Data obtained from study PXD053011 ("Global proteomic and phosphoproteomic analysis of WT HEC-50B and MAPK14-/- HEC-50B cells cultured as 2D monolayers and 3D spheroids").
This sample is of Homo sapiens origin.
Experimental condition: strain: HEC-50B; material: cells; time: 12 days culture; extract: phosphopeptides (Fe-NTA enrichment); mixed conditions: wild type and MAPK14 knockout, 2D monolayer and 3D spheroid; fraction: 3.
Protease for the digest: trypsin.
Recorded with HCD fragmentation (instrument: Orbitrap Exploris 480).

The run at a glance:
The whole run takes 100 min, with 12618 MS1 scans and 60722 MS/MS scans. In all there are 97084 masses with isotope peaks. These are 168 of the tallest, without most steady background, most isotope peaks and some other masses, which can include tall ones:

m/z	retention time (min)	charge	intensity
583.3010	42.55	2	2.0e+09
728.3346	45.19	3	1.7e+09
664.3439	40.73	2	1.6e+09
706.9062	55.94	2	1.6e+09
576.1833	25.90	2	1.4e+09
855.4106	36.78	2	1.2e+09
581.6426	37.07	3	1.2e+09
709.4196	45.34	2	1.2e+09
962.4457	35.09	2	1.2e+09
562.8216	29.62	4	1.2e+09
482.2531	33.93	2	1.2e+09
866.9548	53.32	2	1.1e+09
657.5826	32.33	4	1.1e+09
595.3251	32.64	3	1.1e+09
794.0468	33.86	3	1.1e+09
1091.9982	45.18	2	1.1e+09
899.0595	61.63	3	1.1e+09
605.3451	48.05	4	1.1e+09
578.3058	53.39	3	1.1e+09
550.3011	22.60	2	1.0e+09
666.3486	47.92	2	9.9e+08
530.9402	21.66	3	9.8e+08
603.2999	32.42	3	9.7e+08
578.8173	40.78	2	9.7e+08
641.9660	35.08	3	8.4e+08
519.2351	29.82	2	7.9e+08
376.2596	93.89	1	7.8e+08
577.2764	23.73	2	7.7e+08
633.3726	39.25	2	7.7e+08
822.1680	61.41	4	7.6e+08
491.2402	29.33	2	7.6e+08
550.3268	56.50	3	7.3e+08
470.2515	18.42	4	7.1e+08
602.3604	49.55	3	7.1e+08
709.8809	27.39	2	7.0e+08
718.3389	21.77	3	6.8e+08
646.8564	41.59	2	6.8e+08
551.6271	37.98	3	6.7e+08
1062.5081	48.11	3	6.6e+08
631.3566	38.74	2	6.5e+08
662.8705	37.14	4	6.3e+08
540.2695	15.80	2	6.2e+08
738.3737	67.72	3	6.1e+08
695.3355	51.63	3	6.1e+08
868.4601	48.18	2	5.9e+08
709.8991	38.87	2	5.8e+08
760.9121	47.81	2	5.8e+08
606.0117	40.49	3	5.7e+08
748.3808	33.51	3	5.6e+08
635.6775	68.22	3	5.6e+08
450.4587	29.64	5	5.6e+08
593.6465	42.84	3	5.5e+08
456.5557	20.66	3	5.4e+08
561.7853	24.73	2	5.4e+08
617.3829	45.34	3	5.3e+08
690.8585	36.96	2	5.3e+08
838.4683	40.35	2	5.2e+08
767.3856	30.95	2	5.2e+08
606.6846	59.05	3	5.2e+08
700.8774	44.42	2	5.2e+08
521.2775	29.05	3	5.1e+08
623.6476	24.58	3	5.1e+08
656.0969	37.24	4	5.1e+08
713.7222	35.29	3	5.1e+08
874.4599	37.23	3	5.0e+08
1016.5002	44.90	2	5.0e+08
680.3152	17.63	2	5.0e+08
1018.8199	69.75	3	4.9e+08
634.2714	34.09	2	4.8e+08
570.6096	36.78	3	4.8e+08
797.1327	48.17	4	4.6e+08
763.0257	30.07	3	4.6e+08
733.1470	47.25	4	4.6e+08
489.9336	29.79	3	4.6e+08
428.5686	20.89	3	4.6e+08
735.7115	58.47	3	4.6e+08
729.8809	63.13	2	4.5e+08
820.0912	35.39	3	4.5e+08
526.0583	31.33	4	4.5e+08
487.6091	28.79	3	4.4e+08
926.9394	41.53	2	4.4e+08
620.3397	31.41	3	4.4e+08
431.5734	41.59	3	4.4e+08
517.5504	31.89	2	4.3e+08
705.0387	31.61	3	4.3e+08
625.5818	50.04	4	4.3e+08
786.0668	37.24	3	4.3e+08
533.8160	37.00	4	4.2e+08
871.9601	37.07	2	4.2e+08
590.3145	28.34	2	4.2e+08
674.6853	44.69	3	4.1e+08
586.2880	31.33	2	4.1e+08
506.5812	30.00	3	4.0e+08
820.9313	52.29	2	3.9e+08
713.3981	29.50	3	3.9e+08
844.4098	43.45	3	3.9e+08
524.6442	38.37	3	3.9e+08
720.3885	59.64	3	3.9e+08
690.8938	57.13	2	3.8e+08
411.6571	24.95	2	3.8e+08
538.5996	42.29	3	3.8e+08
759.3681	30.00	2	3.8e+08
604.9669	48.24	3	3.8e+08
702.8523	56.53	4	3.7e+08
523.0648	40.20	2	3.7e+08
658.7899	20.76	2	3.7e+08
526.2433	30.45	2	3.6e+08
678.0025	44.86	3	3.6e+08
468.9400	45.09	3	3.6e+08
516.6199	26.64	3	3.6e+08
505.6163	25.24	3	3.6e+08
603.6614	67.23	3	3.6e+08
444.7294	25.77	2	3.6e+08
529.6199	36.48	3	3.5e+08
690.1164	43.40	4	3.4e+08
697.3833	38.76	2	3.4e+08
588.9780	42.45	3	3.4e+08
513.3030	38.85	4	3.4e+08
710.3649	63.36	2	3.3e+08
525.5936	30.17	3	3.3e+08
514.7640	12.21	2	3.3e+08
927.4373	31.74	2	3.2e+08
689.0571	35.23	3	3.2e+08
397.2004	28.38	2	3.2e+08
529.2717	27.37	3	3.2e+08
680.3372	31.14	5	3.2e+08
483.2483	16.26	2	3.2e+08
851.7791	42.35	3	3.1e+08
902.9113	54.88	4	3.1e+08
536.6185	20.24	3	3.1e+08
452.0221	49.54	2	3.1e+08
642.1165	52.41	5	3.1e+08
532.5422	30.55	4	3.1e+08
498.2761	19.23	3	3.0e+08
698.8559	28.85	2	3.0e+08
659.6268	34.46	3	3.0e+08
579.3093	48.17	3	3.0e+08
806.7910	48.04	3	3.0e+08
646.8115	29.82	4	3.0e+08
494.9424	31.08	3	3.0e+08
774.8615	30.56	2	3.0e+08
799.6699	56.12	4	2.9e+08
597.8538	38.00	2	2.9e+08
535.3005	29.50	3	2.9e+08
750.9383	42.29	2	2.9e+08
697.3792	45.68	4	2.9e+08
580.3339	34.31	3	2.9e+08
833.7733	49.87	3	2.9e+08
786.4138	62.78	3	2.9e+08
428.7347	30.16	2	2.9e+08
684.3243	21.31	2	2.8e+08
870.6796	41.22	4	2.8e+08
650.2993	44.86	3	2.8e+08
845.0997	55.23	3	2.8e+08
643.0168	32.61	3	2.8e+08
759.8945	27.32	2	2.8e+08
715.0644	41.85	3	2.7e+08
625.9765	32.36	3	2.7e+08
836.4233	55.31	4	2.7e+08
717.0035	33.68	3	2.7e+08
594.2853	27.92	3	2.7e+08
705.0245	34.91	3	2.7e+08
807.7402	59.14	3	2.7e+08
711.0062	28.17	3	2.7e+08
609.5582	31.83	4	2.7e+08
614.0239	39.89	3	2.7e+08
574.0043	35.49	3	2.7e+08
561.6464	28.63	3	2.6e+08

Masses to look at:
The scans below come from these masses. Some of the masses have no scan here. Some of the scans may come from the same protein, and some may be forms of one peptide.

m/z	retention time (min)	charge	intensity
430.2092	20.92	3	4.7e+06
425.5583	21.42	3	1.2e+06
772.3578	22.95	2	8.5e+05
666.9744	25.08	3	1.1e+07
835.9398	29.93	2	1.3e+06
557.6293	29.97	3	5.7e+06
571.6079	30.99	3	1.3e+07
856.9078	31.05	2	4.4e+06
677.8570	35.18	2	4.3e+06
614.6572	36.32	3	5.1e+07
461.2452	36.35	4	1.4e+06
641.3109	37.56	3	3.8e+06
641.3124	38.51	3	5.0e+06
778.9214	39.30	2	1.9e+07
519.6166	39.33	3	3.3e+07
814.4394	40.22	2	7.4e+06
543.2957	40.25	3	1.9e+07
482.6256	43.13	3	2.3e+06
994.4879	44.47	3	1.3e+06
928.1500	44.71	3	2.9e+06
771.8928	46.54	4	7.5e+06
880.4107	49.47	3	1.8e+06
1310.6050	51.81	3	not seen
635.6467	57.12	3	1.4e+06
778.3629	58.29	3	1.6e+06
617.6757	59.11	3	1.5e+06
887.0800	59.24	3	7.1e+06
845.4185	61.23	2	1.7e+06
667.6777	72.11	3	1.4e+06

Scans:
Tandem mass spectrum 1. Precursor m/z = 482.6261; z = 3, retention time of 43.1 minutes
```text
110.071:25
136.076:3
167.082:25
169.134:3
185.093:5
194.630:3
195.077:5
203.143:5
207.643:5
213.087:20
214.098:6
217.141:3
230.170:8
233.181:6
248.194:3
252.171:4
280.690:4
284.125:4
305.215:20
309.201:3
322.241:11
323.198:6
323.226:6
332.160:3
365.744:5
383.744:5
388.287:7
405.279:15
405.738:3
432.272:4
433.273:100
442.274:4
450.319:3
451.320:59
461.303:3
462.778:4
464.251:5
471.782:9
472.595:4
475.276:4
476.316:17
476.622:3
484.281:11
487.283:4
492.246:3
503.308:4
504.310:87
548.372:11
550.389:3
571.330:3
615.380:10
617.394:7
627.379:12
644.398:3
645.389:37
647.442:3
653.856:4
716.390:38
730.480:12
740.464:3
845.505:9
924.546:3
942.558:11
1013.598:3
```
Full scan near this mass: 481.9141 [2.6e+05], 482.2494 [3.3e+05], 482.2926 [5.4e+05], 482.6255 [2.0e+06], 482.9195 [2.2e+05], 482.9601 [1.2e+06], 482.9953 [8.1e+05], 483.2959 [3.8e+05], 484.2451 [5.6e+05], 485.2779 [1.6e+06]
Annotation: 451.32 -> y1 +K(tmtpro), 942.56 -> y5, 471.78 -> y5++, 1013.60 -> y6 +A, 433.27 -> b1 +(tmtpro)-Q, 504.31 -> b2 +A, 617.39 -> b3 +L, 924.55 -> y5-H2O, 462.78 -> y5-H2O++, 487.28 -> b2-NH3, 405.28 -> a1, 476.32 -> a2, 476.62 -> p-H2O+++, 492.25 -> int. LYQS, 136.08 -> immonium Y, 305.22 -> tag ion
Top hit: (tmtpro)-QALYQSK(tmtpro) (highly likely, 90%)
From: MARVEL domain-containing protein 3 (MARVELD3, Q96A59)

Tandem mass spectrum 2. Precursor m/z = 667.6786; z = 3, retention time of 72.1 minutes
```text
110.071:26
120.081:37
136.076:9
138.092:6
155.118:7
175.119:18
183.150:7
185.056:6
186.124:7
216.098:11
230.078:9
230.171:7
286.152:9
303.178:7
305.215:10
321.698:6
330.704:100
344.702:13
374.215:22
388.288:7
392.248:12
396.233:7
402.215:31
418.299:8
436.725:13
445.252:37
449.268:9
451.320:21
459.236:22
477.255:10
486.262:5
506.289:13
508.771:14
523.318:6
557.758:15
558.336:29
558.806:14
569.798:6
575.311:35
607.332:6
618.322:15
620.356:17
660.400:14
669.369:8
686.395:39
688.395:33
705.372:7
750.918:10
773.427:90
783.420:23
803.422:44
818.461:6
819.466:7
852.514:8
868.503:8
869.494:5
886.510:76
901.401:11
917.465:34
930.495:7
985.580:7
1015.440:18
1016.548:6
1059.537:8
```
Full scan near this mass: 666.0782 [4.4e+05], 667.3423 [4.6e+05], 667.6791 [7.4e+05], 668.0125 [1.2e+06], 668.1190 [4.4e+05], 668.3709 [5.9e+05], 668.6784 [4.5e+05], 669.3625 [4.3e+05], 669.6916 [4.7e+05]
Annotation: 175.12 -> y1 +R, 303.18 -> y2 +Q, 374.22 -> y3 +A, 445.25 -> y4 +A, 558.34 -> y5 +I, 686.40 -> y6 +Q, 773.43 -> y7 +S, 886.51 -> y8 +L, 985.58 -> y9 +V, 392.25 -> b1 +(tmtpro)-S, 449.27 -> b2 +G, 506.29 -> b3 +G, 901.40 -> b6 +S(ph)ID, 1015.44 -> b7 +N, 286.15 -> y2-NH3, 669.37 -> y6-NH3, 868.50 -> y8-H2O, 575.31 -> b4-H3PO4, 688.40 -> b5-H3PO4, 803.42 -> b6-H3PO4, 917.47 -> b7-H3PO4, 216.10 -> int. SQ, 230.08 -> int. DN, 305.22 -> tag ion
Top hit: (tmtpro)-SGGS(ph)IDNVLSQIAAQR picked at isotope +1 (almost certain, 99%)
From: Ankyrin repeat and SAM domain-containing protein 6 (ANKS6, Q68DC2)

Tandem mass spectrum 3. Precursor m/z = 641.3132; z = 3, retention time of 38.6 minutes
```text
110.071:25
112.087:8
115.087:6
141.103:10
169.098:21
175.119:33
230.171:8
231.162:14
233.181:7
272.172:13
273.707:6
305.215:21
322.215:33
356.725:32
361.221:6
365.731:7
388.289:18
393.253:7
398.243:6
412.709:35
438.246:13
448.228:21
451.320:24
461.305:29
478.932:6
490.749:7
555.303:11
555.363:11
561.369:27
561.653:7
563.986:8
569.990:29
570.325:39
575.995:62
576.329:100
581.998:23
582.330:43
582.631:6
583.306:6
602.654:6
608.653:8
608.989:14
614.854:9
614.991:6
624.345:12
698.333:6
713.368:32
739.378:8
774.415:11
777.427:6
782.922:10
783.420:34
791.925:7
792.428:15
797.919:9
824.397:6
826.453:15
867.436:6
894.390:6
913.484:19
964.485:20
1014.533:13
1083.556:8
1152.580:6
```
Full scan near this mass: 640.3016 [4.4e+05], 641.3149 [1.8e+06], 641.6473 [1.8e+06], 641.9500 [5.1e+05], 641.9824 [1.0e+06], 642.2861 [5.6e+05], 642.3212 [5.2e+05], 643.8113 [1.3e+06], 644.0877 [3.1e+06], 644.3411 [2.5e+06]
Annotation: 175.12 -> y1 +R, 361.22 -> y3 +SV, 555.30 -> y5 +GH, 713.37 -> y7 +AS, 826.45 -> y8 +L, 913.48 -> y9 +S, 1014.53 -> y10 +T, 231.16 -> b1++ +(tmtpro)-R, 1083.56 -> y11-H3PO4, 322.22 -> b3-H3PO4++, 608.65 -> p-H3PO4+++, 110.07 -> immonium H, 112.09 -> immonium R-NH3, 305.22 -> tag ion, 608.99 -> p-H3PO4+++ M+1
Top hit: (tmtpro)-RLS(ph)S(ph)TSLASGHSVR (more likely than not, 70%) or (tmtpro)-RLS(ph)ST(ph)SLASGHSVR (less likely, 25%)
The site of the modification is ambiguous.
From: Serine/threonine-protein kinase D2 (PRKD2, Q9BZL6)

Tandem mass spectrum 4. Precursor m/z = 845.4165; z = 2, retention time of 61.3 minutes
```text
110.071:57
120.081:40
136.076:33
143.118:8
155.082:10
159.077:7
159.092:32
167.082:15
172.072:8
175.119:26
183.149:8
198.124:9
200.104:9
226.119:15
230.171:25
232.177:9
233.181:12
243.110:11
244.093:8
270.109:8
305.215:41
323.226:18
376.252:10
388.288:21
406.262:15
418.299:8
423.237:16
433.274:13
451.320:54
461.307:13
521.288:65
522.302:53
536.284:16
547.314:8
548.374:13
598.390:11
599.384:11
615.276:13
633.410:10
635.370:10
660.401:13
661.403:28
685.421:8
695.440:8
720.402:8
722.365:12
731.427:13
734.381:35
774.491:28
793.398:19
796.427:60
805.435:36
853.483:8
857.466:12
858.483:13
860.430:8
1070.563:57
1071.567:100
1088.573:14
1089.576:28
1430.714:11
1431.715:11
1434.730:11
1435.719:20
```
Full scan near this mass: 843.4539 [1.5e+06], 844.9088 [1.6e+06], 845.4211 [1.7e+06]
Annotation: 175.12 -> y1 +R, 423.24 -> y3 +FT, 522.30 -> y4 +V, 734.38 -> y6 +PD, 406.26 -> b1 +(tmtpro)-T, 521.29 -> b2 +D, 731.43 -> b4 +PL, 860.43 -> y8-H3PO4, 1070.56 -> y10-H3PO4, 857.47 -> b6-H3PO4, 120.08 -> immonium F, 305.22 -> tag ion, 1071.57 -> y10-H3PO4 M+1
Top hit: (tmtpro)-TDPLGS(ph)PDVFTR picked at isotope +1 (almost certain, 99%)
From: Methyl-CpG-binding domain protein 5 (MBD5, Q9P267)

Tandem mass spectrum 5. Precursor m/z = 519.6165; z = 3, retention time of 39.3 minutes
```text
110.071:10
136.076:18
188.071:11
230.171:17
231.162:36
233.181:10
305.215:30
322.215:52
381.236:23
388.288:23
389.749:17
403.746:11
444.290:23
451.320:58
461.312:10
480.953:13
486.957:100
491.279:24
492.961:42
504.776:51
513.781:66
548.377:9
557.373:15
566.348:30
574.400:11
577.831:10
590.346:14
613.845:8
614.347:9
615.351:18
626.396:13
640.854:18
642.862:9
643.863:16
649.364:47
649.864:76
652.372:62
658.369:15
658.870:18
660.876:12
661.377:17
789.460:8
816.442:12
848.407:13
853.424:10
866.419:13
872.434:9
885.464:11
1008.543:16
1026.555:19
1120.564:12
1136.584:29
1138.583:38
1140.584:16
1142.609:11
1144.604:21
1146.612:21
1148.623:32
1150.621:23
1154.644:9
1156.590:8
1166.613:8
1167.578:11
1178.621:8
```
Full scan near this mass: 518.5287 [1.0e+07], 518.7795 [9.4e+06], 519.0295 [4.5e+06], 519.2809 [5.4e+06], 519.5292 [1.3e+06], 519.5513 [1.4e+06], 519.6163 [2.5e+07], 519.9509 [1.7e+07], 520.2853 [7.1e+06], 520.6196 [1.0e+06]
Annotation: 451.32 -> y1 +K(tmtpro), 566.35 -> y2 +D, 816.44 -> y4 +YS, 461.31 -> b1 +(tmtpro)-R, 231.16 -> b1++, 574.40 -> b2 +L, 885.46 -> y5-H3PO4, 557.37 -> b2-NH3, 322.22 -> b3-H3PO4++, 403.75 -> b4-H3PO4++, 1008.54 -> b6-H3PO4, 504.78 -> b6-H3PO4++, 486.96 -> p-H3PO4+++, 136.08 -> immonium Y, 305.22 -> tag ion
Top hit: (tmtpro)-RLS(ph)YSDK(tmtpro) (highly likely, 95%)
From: Protein kinase C delta type (PRKCD, Q05655)

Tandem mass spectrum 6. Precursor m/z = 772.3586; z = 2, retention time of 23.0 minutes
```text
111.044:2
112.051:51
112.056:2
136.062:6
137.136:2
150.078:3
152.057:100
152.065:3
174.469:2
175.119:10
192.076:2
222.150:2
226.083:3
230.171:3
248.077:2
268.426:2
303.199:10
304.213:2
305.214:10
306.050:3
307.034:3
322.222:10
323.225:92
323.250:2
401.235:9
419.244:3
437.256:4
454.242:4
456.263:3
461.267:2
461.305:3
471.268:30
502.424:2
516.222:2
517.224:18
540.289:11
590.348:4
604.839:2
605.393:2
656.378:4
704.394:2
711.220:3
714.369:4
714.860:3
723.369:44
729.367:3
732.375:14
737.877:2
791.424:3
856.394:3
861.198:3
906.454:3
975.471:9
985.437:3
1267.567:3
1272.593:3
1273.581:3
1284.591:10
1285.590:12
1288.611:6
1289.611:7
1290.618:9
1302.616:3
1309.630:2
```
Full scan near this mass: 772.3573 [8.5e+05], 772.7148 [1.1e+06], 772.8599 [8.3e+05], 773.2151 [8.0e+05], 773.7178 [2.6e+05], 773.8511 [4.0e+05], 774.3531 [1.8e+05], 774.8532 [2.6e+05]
Annotation: 175.12 -> y1 +R, 471.27 -> y4 +PAQ, 461.31 -> b2 +(tmtpro)-GV, 590.35 -> b3 +E, 704.39 -> b4 +N, 791.42 -> b5 +S, 906.45 -> b6 +D, 454.24 -> y4-NH3, 540.29 -> y5-H3PO4, 856.39 -> y8-H3PO4, 985.44 -> y9-H3PO4, 975.47 -> b7-H3PO4, 723.37 -> p-H3PO4++, 305.21 -> tag ion
Top hit: (tmtpro)-GVENSDS(ph)PAQR (almost certain, 99%)
From: Protein phosphatase 1 regulatory subunit 12C (PPP1R12C, Q9BZL4)

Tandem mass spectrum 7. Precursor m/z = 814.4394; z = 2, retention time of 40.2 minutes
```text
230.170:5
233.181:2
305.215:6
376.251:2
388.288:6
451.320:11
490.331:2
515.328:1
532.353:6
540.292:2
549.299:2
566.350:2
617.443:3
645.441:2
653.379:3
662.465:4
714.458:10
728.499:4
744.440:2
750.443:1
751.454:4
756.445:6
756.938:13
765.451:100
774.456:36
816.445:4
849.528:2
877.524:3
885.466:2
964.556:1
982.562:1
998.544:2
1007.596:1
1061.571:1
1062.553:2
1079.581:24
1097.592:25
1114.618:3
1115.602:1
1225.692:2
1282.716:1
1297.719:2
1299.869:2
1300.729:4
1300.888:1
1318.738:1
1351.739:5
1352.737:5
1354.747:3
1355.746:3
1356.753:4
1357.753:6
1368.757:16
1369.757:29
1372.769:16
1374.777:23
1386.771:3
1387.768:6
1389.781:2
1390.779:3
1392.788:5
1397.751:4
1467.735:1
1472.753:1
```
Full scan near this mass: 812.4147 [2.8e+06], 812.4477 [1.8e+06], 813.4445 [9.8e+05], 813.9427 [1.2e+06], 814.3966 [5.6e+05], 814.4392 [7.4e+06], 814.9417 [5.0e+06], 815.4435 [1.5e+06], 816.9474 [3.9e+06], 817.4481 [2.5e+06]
Against scan 5, the neutral mass is about 71.04 Da heavier. The peaks in common include scan 5's y1, y2 and y4. Shifted by that mass: scan 5's b1 to 532.35 (b2 here), b2 to 645.44 (b3 here).
Annotation: 451.32 -> y1 +K(tmtpro), 566.35 -> y2 +D, 653.38 -> y3 +S, 816.45 -> y4 +Y, 376.25 -> b1 +(tmtpro)-A, 532.35 -> b2 +R, 645.44 -> b3 +L, 885.47 -> y5-H3PO4, 998.54 -> y6-H3PO4, 515.33 -> b2-NH3, 714.46 -> b4-H3PO4, 877.52 -> b5-H3PO4, 964.56 -> b6-H3PO4, 1079.58 -> b7-H3PO4, 540.29 -> b7-H3PO4++, 617.44 -> a3, 765.45 -> p-H3PO4++, 305.22 -> tag ion
Top hit: (tmtpro)-ARLS(ph)YSDK(tmtpro) (almost certain, 99%)
From: Protein kinase C delta type (PRKCD, Q05655)

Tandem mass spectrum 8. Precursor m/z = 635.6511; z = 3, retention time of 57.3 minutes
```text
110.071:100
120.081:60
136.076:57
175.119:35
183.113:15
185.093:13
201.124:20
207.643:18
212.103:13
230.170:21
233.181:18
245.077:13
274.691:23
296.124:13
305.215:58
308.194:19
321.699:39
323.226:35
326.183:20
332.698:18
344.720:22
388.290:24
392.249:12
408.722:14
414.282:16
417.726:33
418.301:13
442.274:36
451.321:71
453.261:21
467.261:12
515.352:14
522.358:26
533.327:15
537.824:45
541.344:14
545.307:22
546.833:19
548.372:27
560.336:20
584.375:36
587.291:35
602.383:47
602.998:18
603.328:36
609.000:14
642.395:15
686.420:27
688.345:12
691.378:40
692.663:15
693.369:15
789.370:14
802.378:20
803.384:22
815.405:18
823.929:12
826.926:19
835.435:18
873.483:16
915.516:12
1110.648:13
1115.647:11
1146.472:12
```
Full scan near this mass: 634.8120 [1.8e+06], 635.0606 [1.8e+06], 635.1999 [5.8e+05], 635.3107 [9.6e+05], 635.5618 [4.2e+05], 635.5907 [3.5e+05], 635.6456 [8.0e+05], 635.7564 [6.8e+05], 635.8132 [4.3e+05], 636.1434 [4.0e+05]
Annotation: 175.12 -> y1 +R, 545.31 -> y5, 789.37 -> y7 +ED, 418.30 -> b1 +(tmtpro)-L, 533.33 -> b2 +D, 326.18 -> y3-NH3, 453.26 -> b5-H3PO4++, 603.00 -> p-H3PO4+++, 120.08 -> immonium F, 305.22 -> tag ion, 603.33 -> p-H3PO4+++ M+1
Top hit: (tmtpro)-LDRS(ph)FLEDTTPAR (more likely than not, 75%)
From: Rab-like protein 6 (RABL6, Q3YEC7), if the peptide is right

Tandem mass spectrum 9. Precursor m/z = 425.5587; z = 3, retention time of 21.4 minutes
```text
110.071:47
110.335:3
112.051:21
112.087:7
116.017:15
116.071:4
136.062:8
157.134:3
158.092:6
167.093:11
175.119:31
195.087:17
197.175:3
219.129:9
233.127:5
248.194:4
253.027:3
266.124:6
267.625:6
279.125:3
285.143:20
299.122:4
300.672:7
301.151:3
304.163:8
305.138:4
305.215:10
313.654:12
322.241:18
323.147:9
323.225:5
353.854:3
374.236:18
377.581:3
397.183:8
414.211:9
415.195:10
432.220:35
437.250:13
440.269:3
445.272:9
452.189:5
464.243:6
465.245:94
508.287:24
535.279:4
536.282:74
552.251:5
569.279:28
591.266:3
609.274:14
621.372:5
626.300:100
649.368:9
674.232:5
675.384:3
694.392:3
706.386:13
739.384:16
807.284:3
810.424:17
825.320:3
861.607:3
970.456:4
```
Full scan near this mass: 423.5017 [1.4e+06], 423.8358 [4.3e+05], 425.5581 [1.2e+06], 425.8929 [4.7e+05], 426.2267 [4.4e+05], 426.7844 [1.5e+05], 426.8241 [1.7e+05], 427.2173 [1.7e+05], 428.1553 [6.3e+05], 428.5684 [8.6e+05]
Annotation: 175.12 -> y1 +R, 304.16 -> y2 +E, 432.22 -> y3 +Q, 569.28 -> y4 +H, 285.14 -> y4++, 626.30 -> y5 +G, 313.65 -> y5++, 739.38 -> y6 +I, 810.42 -> y7 +A, 465.25 -> b1 +(tmtpro)-C(cam), 536.28 -> b2 +A, 649.37 -> b3 +I, 706.39 -> b4 +G, 158.09 -> y1-NH3, 414.21 -> y3-H2O, 415.20 -> y3-NH3, 552.25 -> y4-NH3, 609.27 -> y5-NH3, 305.14 -> y5-NH3++, 437.25 -> a1, 508.29 -> a2, 621.37 -> a3, 167.09 -> int. GH-CO, 195.09 -> int. GH, 266.12 -> int. HQ, 323.15 -> int. GHQ, 452.19 -> int. GHQE, 110.07 -> immonium H, 112.09 -> immonium R-NH3, 305.22 -> tag ion
Top hit: (tmtpro)-C(cam)AIGHQER (almost certain, 99%)
From: Serotransferrin (TF, Q29443, Bos taurus), a common contaminant

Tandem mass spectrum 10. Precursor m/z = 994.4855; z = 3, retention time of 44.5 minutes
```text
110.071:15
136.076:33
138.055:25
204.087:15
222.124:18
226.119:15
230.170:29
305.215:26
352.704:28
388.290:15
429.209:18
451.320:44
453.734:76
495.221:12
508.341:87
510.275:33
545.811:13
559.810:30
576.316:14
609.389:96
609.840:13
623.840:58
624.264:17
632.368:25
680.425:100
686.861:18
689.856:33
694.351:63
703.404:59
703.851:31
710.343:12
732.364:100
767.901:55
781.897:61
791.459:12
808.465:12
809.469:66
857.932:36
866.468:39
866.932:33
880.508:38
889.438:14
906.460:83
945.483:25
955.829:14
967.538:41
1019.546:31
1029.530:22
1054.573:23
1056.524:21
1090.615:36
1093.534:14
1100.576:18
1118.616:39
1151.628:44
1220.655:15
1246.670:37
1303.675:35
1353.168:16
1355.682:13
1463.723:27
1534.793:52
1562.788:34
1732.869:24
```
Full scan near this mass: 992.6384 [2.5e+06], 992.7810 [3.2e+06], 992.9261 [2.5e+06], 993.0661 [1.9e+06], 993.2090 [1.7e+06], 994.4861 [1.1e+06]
Annotation: 451.32 -> y1 +K(tmtpro), 508.34 -> y2 +G, 609.39 -> y3 +T, 680.43 -> y4 +A, 809.47 -> y5 +E, 880.51 -> y6 +A, 967.54 -> y7 +S, 1054.57 -> y8 +S, 1151.63 -> y9 +P, 576.32 -> y9++, 710.34 -> y11++ +TS(ph), 352.70 -> b3++ +(tmtpro)-RQD, 906.46 -> b5 +SD, 453.73 -> b5++, 1019.55 -> b6 +L, 510.28 -> b6++, 1118.62 -> b7 +V, 559.81 -> b7++, 1246.67 -> b8 +Q, 623.84 -> b8++, 703.85 -> b9++ +C(cam), 1463.72 -> b10 +G, 732.36 -> b10++, 1562.79 -> b11 +V, 781.90 -> b11++, 791.46 -> y5-H2O, 1220.66 -> y10-H3PO4, 889.44 -> b5-NH3, 1732.87 -> b13-H3PO4, 866.93 -> b13-H3PO4++, 1090.62 -> a7, 1534.79 -> a11, 305.22 -> tag ion
Top hit: (tmtpro)-RQDSDLVQC(cam)GVTS(ph)PSSAEATGK(tmtpro) (almost certain, 98%)
From: Chromobox protein homolog 8 (CBX8, Q9HC52)

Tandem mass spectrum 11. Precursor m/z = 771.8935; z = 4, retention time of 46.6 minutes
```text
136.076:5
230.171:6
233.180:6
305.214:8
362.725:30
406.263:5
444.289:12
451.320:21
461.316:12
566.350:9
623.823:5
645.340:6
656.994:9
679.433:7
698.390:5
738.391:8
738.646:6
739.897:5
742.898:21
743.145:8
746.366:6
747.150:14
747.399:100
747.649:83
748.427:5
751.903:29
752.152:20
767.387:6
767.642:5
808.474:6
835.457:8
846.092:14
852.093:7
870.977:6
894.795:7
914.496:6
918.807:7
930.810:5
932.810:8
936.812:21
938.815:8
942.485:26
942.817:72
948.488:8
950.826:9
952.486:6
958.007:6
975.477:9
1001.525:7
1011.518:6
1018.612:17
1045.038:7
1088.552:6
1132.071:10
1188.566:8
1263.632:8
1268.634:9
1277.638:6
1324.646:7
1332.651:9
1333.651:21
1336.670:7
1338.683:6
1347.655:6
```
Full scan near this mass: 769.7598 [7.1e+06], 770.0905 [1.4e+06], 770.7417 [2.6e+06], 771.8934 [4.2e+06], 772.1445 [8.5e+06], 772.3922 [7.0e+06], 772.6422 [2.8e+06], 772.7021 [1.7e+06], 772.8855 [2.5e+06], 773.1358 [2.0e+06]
Annotation: 451.32 -> y1 +K(tmtpro), 566.35 -> y2 +D, 679.43 -> y3 +L, 808.47 -> y4 +E, 1018.61 -> y6 +PI, 748.43 -> y10++, 835.46 -> y12++ +SS, 870.98 -> y13++ +A, 914.50 -> y14++ +S, 958.01 -> y15++ +S, 1001.53 -> y16++ +S, 1045.04 -> y17++ +S, 1088.55 -> y18++ +S, 1132.07 -> y19++ +S, 461.32 -> b1 +(tmtpro)-R, 1263.63 -> y22-H3PO4++, 362.73 -> b4-H3PO4++, 623.82 -> b10-H3PO4++, 746.37 -> b13-H3PO4++, 1268.63 -> b22-H3PO4++, 747.40 -> p-H3PO4++++, 767.39 -> p-H2O++++, 767.64 -> p-NH3++++, 136.08 -> immonium Y, 305.21 -> tag ion, 747.65 -> p-H3PO4++++ M+1
Top hit: (tmtpro)-RPPS(ph)SSSSSSASSYTGRPIELDK(tmtpro) (highly likely, 90%)
From: Serine/threonine-protein kinase D2 (PRKD2, Q9BZL6)

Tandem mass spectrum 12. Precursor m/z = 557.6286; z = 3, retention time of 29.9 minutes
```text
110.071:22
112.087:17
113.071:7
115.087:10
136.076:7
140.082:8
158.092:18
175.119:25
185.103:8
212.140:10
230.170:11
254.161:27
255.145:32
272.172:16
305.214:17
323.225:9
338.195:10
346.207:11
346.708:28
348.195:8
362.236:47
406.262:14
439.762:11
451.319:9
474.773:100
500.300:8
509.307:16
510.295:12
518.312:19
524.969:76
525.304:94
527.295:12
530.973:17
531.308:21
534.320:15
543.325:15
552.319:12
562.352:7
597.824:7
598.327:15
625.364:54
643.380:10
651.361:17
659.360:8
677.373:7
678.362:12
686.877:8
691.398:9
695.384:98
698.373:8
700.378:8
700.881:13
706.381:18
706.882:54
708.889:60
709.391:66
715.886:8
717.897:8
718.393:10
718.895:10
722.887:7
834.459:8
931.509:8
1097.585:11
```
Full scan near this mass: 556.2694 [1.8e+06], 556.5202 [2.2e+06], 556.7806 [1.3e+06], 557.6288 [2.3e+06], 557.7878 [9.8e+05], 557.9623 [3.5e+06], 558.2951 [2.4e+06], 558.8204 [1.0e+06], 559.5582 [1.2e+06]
Annotation: 175.12 -> y1 +R, 272.17 -> y2 +P, 527.30 -> y5 +GPT, 598.33 -> y6 +A, 695.38 -> y7 +P, 348.20 -> y7++, 474.77 -> y9++ +PR, 362.24 -> b1 +(tmtpro)-G, 158.09 -> y1-NH3, 254.16 -> y2-H2O, 255.15 -> y2-NH3, 677.37 -> y7-H2O, 678.36 -> y7-NH3, 834.46 -> y8-NH3, 931.51 -> y9-NH3, 625.36 -> b4-H3PO4, 439.76 -> b6-H3PO4++, 552.32 -> b9-H3PO4++, 524.97 -> p-H3PO4+++, 112.09 -> immonium R-NH3, 305.21 -> tag ion, 525.30 -> p-H3PO4+++ M+1
Top hit: (tmtpro)-GPPS(ph)PRPAGPTPR (almost certain, 99%)
From: BTB/POZ domain-containing protein KCTD2 (KCTD2, Q14681)

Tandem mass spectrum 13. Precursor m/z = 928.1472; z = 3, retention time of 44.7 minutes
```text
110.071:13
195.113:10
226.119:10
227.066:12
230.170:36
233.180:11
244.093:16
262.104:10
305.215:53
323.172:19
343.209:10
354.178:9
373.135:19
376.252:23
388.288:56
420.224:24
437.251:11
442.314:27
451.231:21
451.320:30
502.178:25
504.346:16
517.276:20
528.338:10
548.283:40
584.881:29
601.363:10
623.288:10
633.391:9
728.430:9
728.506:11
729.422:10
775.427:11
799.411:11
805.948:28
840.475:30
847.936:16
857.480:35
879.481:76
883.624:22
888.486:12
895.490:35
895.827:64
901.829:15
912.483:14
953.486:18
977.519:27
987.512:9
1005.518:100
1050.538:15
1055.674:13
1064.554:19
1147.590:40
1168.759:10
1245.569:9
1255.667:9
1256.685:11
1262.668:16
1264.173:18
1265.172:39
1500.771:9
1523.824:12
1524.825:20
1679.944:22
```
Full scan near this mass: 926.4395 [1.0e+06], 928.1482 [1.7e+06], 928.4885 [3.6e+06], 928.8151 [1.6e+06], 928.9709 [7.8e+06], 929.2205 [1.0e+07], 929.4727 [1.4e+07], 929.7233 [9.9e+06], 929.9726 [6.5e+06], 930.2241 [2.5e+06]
Annotation: 451.32 -> y1 +K(tmtpro), 883.62 -> y2 +K(tmtpro), 442.31 -> y2++, 1055.67 -> y4 +GD, 528.34 -> y4++, 1168.76 -> y5 +L, 584.88 -> y5++, 373.14 -> b3 +(ac)-SDQ, 502.18 -> b4 +E, 1005.52 -> b6 +AK(tmtpro), 633.39 -> y6-H2O++, 1679.94 -> y10-H3PO4, 840.48 -> y10-H3PO4++, 227.07 -> b2-H2O, 987.51 -> b6-H2O, 977.52 -> a6, 895.49 -> p-H3PO4+++, 305.22 -> tag ion, 895.83 -> p-H3PO4+++ M+1
Top hit: (ac)-SDQEAK(tmtpro)PS(ph)TEDLGDK(tmtpro)K(tmtpro) (about even, 55%) or (ac)-SDQEAK(tmtpro)PST(ph)EDLGDK(tmtpro)K(tmtpro) (less likely, 30%)
The site of the modification is ambiguous.
From: Small ubiquitin-related modifier 1 (SUMO1, P63165)

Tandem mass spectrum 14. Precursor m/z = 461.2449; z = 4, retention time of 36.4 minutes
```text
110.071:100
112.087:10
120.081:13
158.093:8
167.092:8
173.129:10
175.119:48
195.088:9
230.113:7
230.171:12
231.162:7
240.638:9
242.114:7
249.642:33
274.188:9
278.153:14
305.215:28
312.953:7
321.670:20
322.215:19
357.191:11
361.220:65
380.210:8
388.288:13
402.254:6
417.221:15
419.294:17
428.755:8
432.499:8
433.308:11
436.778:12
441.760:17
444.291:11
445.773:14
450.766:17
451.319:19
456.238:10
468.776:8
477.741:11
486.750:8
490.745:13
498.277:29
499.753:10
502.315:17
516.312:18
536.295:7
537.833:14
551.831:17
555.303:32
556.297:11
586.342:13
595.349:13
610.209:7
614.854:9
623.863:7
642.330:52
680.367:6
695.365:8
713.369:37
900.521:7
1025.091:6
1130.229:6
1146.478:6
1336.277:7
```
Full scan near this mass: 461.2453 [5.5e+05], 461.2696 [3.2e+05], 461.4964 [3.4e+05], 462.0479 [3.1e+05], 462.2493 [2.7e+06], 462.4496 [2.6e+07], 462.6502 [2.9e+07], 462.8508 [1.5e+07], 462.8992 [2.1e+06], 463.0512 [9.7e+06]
Annotation: 175.12 -> y1 +R, 274.19 -> y2 +V, 361.22 -> y3 +S, 498.28 -> y4 +H, 249.64 -> y4++, 555.30 -> y5 +G, 278.15 -> y5++, 642.33 -> y6 +S, 321.67 -> y6++, 713.37 -> y7 +A, 357.19 -> y7++, 231.16 -> b1++ +(tmtpro)-R, 158.09 -> y1-NH3, 240.64 -> y4-H2O++, 695.37 -> y7-H2O, 322.22 -> b3-H3PO4++, 456.24 -> b5-H2O++, 499.75 -> b6-H2O++, 516.31 -> b7-H3PO4++, 556.30 -> b7-H2O++, 551.83 -> b8-H3PO4++, 595.35 -> b9-H3PO4++, 623.86 -> b10-H3PO4++, 167.09 -> int. GH-CO, 195.09 -> int. GH, 110.07 -> immonium H, 112.09 -> immonium R-NH3, 305.22 -> tag ion
Top hit: (tmtpro)-RLS(ph)STSLASGHSVR (highly likely, 85%)
From: Serine/threonine-protein kinase D2 (PRKD2, Q9BZL6)

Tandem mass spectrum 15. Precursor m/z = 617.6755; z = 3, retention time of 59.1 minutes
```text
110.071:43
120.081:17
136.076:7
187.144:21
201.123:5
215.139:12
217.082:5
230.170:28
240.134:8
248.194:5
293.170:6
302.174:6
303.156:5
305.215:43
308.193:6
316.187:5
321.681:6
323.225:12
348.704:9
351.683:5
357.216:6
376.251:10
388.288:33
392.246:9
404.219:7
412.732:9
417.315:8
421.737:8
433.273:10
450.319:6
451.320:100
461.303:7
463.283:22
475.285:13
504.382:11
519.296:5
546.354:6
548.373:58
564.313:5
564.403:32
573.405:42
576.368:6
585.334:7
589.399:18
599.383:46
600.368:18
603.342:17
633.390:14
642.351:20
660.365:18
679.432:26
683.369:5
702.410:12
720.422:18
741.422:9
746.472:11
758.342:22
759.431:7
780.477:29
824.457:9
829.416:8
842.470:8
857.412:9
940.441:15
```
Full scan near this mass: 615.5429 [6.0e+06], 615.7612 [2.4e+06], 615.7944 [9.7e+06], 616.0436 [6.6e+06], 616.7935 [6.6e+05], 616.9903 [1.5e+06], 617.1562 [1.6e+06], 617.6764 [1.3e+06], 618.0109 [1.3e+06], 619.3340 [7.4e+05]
Annotation: 451.32 -> y1 +K(tmtpro), 564.40 -> y2 +L, 679.43 -> y3 +D, 780.48 -> y4 +T, 392.25 -> b1 +(tmtpro)-S, 758.34 -> b4 +T(ph)QG, 857.41 -> b5 +V, 475.29 -> b2-H3PO4, 603.34 -> b3-H3PO4, 660.37 -> b4-H3PO4, 759.43 -> b5-H3PO4, 940.44 -> b6-H2O, 829.42 -> a5, 316.19 -> int. TLT, 305.22 -> tag ion
Top hit: (tmtpro)-ST(ph)QGVTLTDLK(tmtpro) (almost certain, 98%)
From: Protein phosphatase 1 regulatory subunit 12C (PPP1R12C, Q9BZL4)

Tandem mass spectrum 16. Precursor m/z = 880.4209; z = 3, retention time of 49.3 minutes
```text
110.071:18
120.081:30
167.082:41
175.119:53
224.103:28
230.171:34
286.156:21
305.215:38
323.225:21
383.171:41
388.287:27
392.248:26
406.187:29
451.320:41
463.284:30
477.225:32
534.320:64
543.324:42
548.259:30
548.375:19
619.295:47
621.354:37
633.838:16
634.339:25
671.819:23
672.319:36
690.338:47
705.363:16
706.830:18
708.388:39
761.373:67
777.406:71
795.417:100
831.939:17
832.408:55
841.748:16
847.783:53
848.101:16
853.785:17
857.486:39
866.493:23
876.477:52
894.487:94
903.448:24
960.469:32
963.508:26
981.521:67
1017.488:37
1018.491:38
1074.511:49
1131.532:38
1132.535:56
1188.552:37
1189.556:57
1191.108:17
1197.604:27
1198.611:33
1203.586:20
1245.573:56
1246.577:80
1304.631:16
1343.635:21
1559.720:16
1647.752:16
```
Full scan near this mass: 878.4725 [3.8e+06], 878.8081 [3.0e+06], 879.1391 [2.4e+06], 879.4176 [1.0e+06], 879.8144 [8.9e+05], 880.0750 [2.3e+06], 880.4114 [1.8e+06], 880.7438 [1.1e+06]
Annotation: 175.12 -> y1 +R, 543.32 -> y5, 857.49 -> y8 +NTV, 1132.54 -> y10 +C(cam)D, 1203.59 -> y11 +A, 1304.63 -> y12 +T, 1189.56 -> b18++, 305.22 -> tag ion
Top hit: (tmtpro)-TRSY(ph)DNLTTAC(cam)DNTVPLASR (about even, 55%) or (tmtpro)-TRSYDNLT(ph)TAC(cam)DNTVPLASR (less likely, 25%) or (tmtpro)-TRS(ph)YDNLTTAC(cam)DNTVPLASR (less likely, 5%)
The site of the modification is ambiguous.
From: Phosphatidylinositol-3,5-bisphosphate 3-phosphatase MTMR3 (MTMR3, Q13615)

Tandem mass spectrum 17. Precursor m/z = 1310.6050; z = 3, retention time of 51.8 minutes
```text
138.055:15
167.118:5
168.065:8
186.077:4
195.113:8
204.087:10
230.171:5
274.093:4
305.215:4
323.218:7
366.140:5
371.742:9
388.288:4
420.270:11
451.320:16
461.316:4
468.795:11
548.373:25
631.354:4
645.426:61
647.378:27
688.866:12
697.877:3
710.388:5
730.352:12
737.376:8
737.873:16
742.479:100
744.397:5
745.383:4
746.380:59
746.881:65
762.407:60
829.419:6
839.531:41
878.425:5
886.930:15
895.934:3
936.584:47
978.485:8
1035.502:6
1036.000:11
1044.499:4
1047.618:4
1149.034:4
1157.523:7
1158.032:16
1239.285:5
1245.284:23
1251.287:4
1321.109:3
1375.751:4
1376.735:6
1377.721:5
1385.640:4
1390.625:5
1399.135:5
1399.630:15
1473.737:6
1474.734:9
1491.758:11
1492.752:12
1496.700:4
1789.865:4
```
Annotation: 451.32 -> y1 +K(tmtpro), 548.37 -> y2 +P, 645.43 -> y3 +P, 323.22 -> y3++, 742.48 -> y4 +P, 371.74 -> y4++, 839.53 -> y5 +P, 420.27 -> y5++, 936.58 -> y6 +P, 468.80 -> y6++, 710.39 -> y11++, 461.32 -> b1 +(tmtpro)-R, 647.38 -> b3 +AD, 762.41 -> b4 +D, 631.35 -> b8++, 1376.74 -> b9 +D, 688.87 -> b9++, 1491.76 -> b10 +D, 746.38 -> b10++, 1047.62 -> y7-H2O, 744.40 -> b4-H2O, 745.38 -> b4-NH3, 1473.74 -> b10-H2O, 1474.73 -> b10-NH3, 737.38 -> b10-H2O++, 737.87 -> b10-NH3++, 829.42 -> b12-H3PO4++, 886.93 -> b13-H3PO4++, 167.12 -> int. PP-CO, 195.11 -> int. PP, 305.22 -> tag ion, 746.88 -> b10++ M+1, 1492.75 -> b10 M+1
Top hit: (tmtpro)-RADDFPVRDDPS(ph)DVT(ph)DEDEGPAEPPPPPK(tmtpro) picked at isotope +1 (almost certain, 99%)
From: Rab-like protein 6 (RABL6, Q3YEC7)

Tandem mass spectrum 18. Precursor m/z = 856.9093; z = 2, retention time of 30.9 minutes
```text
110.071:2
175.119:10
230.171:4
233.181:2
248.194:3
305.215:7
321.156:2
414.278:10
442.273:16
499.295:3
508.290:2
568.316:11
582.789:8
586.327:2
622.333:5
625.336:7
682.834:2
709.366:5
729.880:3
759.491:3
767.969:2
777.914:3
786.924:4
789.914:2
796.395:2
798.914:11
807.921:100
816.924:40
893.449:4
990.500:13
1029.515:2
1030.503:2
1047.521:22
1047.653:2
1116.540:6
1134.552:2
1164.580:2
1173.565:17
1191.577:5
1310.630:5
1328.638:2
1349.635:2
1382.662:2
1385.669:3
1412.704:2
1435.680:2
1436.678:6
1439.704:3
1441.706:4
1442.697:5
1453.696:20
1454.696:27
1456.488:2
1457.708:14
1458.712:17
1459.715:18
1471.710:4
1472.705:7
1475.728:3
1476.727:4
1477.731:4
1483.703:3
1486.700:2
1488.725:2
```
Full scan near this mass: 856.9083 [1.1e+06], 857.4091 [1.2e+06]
Annotation: 175.12 -> y1 +R, 508.29 -> y4 +GLY, 622.33 -> y6 +GG, 709.37 -> y7 +S, 796.40 -> y8 +S, 893.45 -> y9 +P, 990.50 -> y10 +P, 1047.52 -> y11 +G, 442.27 -> b1 +(tmtpro)-H, 499.30 -> b2 +G, 321.16 -> y2-NH3, 1029.52 -> y11-H2O, 1030.50 -> y11-NH3, 1116.54 -> y12-H3PO4, 1173.57 -> y13-H3PO4, 568.32 -> b3-H3PO4, 625.34 -> b4-H3PO4, 1164.58 -> b11-H3PO4, 582.79 -> b11-H3PO4++, 414.28 -> a1, 807.92 -> p-H3PO4++, 110.07 -> immonium H, 305.22 -> tag ion
Top hit: (tmtpro)-HGS(ph)GPPSSGGGLYR (almost certain, 99%)
From: Chromobox protein homolog 8 (CBX8, Q9HC52)

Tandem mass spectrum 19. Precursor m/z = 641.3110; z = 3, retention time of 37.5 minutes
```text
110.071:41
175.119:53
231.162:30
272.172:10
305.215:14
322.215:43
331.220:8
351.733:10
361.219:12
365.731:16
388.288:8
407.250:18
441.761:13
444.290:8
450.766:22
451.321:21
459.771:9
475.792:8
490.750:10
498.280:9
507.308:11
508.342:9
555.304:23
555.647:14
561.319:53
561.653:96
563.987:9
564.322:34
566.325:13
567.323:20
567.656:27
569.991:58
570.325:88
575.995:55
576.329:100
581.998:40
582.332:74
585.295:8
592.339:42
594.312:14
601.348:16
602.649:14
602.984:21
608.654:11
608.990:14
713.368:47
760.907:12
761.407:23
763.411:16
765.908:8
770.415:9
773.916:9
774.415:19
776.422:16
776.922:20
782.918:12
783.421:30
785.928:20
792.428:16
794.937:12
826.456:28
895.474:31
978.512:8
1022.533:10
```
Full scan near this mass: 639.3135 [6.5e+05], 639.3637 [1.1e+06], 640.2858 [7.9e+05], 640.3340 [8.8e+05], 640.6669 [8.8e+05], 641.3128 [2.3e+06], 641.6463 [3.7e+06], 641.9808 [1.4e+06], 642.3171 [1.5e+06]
Relative to scan 14, this peptide measures about 79.96 Da heavier. The peaks in common include that scan's b1++, y1, y3, y4, y5 and y7.
Annotation: 175.12 -> y1 +R, 361.22 -> y3 +SV, 498.28 -> y4 +H, 555.30 -> y5 +G, 713.37 -> y7 +AS, 826.46 -> y8 +L, 231.16 -> b1++ +(tmtpro)-R, 895.47 -> y9-H3PO4, 322.22 -> b3-H3PO4++, 365.73 -> b4-H3PO4++, 608.65 -> p-H3PO4+++, 110.07 -> immonium H, 305.22 -> tag ion, 608.99 -> p-H3PO4+++ M+1
Top hit: (tmtpro)-RLS(ph)STS(ph)LASGHSVR (more likely than not, 75%) or (tmtpro)-RLSS(ph)TS(ph)LASGHSVR (less likely, 20%)
The site of the modification is ambiguous.
From: Serine/threonine-protein kinase D2 (PRKD2, Q9BZL6)

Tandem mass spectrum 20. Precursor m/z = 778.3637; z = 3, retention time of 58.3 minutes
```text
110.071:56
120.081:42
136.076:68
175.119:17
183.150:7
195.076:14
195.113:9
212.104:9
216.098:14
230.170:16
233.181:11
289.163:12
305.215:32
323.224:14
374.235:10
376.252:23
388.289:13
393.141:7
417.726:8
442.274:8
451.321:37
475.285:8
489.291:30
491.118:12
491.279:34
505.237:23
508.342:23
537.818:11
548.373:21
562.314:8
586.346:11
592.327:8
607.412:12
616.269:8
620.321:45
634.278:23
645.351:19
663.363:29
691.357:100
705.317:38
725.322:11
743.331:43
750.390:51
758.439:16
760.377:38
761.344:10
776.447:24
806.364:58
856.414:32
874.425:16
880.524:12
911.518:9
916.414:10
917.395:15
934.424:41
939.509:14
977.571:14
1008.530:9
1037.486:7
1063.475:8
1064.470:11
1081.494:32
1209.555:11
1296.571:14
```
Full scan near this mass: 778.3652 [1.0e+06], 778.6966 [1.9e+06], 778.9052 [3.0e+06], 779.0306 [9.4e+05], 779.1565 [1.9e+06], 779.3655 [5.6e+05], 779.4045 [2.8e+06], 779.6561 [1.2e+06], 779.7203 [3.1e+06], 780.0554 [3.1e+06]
Annotation: 175.12 -> y1 +R, 289.16 -> y2 +N, 505.24 -> y4 +SE, 634.28 -> y5 +E, 705.32 -> y6 +A, 806.36 -> y7 +T, 934.42 -> y8 +Q, 1081.49 -> y9 +F, 1209.56 -> y10 +Q, 1296.57 -> y11 +S, 761.34 -> b4, 874.43 -> b5 +L, 1037.49 -> b6 +Y, 616.27 -> y5-H2O, 916.41 -> y8-H2O, 917.40 -> y8-NH3, 1063.48 -> y9-H2O, 1064.47 -> y9-NH3, 475.29 -> b2-H3PO4, 562.31 -> b3-H3PO4, 663.36 -> b4-H3PO4, 743.33 -> b4-H2O, 776.45 -> b5-H3PO4, 856.41 -> b5-H2O, 939.51 -> b6-H3PO4, 216.10 -> int. SQ, 120.08 -> immonium F, 136.08 -> immonium Y, 305.22 -> tag ion
Top hit: (tmtpro)-S(ph)TSTLYSQFQTAESENR (about even, 45%) or (tmtpro)-ST(ph)STLYSQFQTAESENR (less likely, 30%) or (tmtpro)-STS(ph)TLYSQFQTAESENR (less likely, 10%)
The site of the modification is ambiguous.
From: Myotubularin-related protein 5 (SBF1, O95248)

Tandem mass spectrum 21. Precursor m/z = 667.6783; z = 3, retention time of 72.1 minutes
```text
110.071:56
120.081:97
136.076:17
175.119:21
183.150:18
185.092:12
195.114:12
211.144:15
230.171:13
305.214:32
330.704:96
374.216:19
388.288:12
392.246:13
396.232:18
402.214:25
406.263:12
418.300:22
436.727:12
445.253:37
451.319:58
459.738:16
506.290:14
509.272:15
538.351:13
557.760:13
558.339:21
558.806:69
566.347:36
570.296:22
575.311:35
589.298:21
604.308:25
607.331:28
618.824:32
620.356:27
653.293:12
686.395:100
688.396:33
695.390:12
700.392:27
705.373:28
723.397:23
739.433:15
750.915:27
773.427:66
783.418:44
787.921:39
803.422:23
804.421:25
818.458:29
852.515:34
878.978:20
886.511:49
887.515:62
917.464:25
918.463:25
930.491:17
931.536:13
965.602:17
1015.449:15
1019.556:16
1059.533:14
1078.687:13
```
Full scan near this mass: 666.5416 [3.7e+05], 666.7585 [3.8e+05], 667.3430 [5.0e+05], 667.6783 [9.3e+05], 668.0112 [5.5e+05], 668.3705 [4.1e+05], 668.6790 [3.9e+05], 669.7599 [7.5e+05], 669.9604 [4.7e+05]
Annotation: 175.12 -> y1 +R, 374.22 -> y3 +AQ, 445.25 -> y4 +A, 558.34 -> y5 +I, 686.40 -> y6 +Q, 773.43 -> y7 +S, 886.51 -> y8 +L, 392.25 -> b1 +(tmtpro)-S, 506.29 -> b3 +GG, 1015.45 -> b7, 575.31 -> b4-H3PO4, 688.40 -> b5-H3PO4, 803.42 -> b6-H3PO4, 917.46 -> b7-H3PO4, 305.21 -> tag ion, 804.42 -> b6-H3PO4 M+1, 887.52 -> y8 M+1, 918.46 -> b7-H3PO4 M+1
Top hit: (tmtpro)-SGGS(ph)IDNVLSQIAAQR picked at isotope +1 (almost certain, 99%)
From: Ankyrin repeat and SAM domain-containing protein 6 (ANKS6, Q68DC2)

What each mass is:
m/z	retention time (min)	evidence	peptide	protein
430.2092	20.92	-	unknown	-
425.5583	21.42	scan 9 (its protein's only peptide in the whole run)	(tmtpro)-C(cam)AIGHQER	TF of Bos taurus, a contaminant (rests on one peptide)
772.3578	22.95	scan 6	(tmtpro)-GVENSDS(ph)PAQR	PPP1R12C
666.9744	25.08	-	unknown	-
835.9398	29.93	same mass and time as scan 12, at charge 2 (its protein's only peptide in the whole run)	(tmtpro)-GPPS(ph)PRPAGPTPR	KCTD2 (rests on one peptide)
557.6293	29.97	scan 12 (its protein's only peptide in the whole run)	(tmtpro)-GPPS(ph)PRPAGPTPR	KCTD2 (rests on one peptide)
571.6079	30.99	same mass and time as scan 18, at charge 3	(tmtpro)-HGS(ph)GPPSSGGGLYR	CBX8
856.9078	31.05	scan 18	(tmtpro)-HGS(ph)GPPSSGGGLYR	CBX8
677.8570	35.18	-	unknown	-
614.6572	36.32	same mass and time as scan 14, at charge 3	(tmtpro)-RLS(ph)STSLASGHSVR	PRKD2
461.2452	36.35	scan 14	(tmtpro)-RLS(ph)STSLASGHSVR	PRKD2
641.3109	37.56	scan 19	(tmtpro)-RLS(ph)STS(ph)LASGHSVR (site uncertain)	PRKD2
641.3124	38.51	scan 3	(tmtpro)-RLS(ph)S(ph)TSLASGHSVR (site uncertain)	PRKD2
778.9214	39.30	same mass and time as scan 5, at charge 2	(tmtpro)-RLS(ph)YSDK(tmtpro)	PRKCD
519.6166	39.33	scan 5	(tmtpro)-RLS(ph)YSDK(tmtpro)	PRKCD
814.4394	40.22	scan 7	(tmtpro)-ARLS(ph)YSDK(tmtpro)	PRKCD
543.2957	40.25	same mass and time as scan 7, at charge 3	(tmtpro)-ARLS(ph)YSDK(tmtpro)	PRKCD
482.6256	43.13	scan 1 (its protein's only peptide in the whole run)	(tmtpro)-QALYQSK(tmtpro)	MARVELD3 (rests on one peptide)
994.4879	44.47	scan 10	(tmtpro)-RQDSDLVQC(cam)GVTS(ph)PSSAEATGK(tmtpro)	CBX8
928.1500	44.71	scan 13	(ac)-SDQEAK(tmtpro)PS(ph)TEDLGDK(tmtpro)K(tmtpro) (site uncertain)	SUMO1
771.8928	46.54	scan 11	(tmtpro)-RPPS(ph)SSSSSSASSYTGRPIELDK(tmtpro)	PRKD2
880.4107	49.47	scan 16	(tmtpro)-TRSY(ph)DNLTTAC(cam)DNTVPLASR (site uncertain)	MTMR3
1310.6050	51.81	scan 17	(tmtpro)-RADDFPVRDDPS(ph)DVT(ph)DEDEGPAEPPPPPK(tmtpro) picked at isotope +1	RABL6
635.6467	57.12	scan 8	(tmtpro)-LDRS(ph)FLEDTTPAR (uncertain)	RABL6, if the peptide is right
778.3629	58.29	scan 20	(tmtpro)-S(ph)TSTLYSQFQTAESENR (site uncertain)	SBF1
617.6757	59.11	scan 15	(tmtpro)-ST(ph)QGVTLTDLK(tmtpro)	PPP1R12C
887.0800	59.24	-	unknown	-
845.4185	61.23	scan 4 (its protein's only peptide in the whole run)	(tmtpro)-TDPLGS(ph)PDVFTR picked at isotope +1	MBD5 (rests on one peptide)
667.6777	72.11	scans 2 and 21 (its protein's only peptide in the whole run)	(tmtpro)-SGGS(ph)IDNVLSQIAAQR picked at isotope +1	ANKS6 (rests on one peptide)

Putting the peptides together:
- Scans 3, 11, 14 and 19: 2 peptides of Serine/threonine-protein kinase D2 (PRKD2, Q9BZL6). These scans cover residues 195-208 and 233-255 of its 878 residues.
- Scans 5 and 7: 2 peptides of Protein kinase C delta type (PRKCD, Q05655). These scans cover residues 642-649 of its 676 residues.
- Scans 6 and 15: 2 peptides of Protein phosphatase 1 regulatory subunit 12C (PPP1R12C, Q9BZL4). These scans cover residues 559-569 and 598-608 of its 782 residues.
- Scans 10 and 18: 2 peptides of Chromobox protein homolog 8 (CBX8, Q9HC52). These scans cover residues 253-274 and 309-322 of its 389 residues.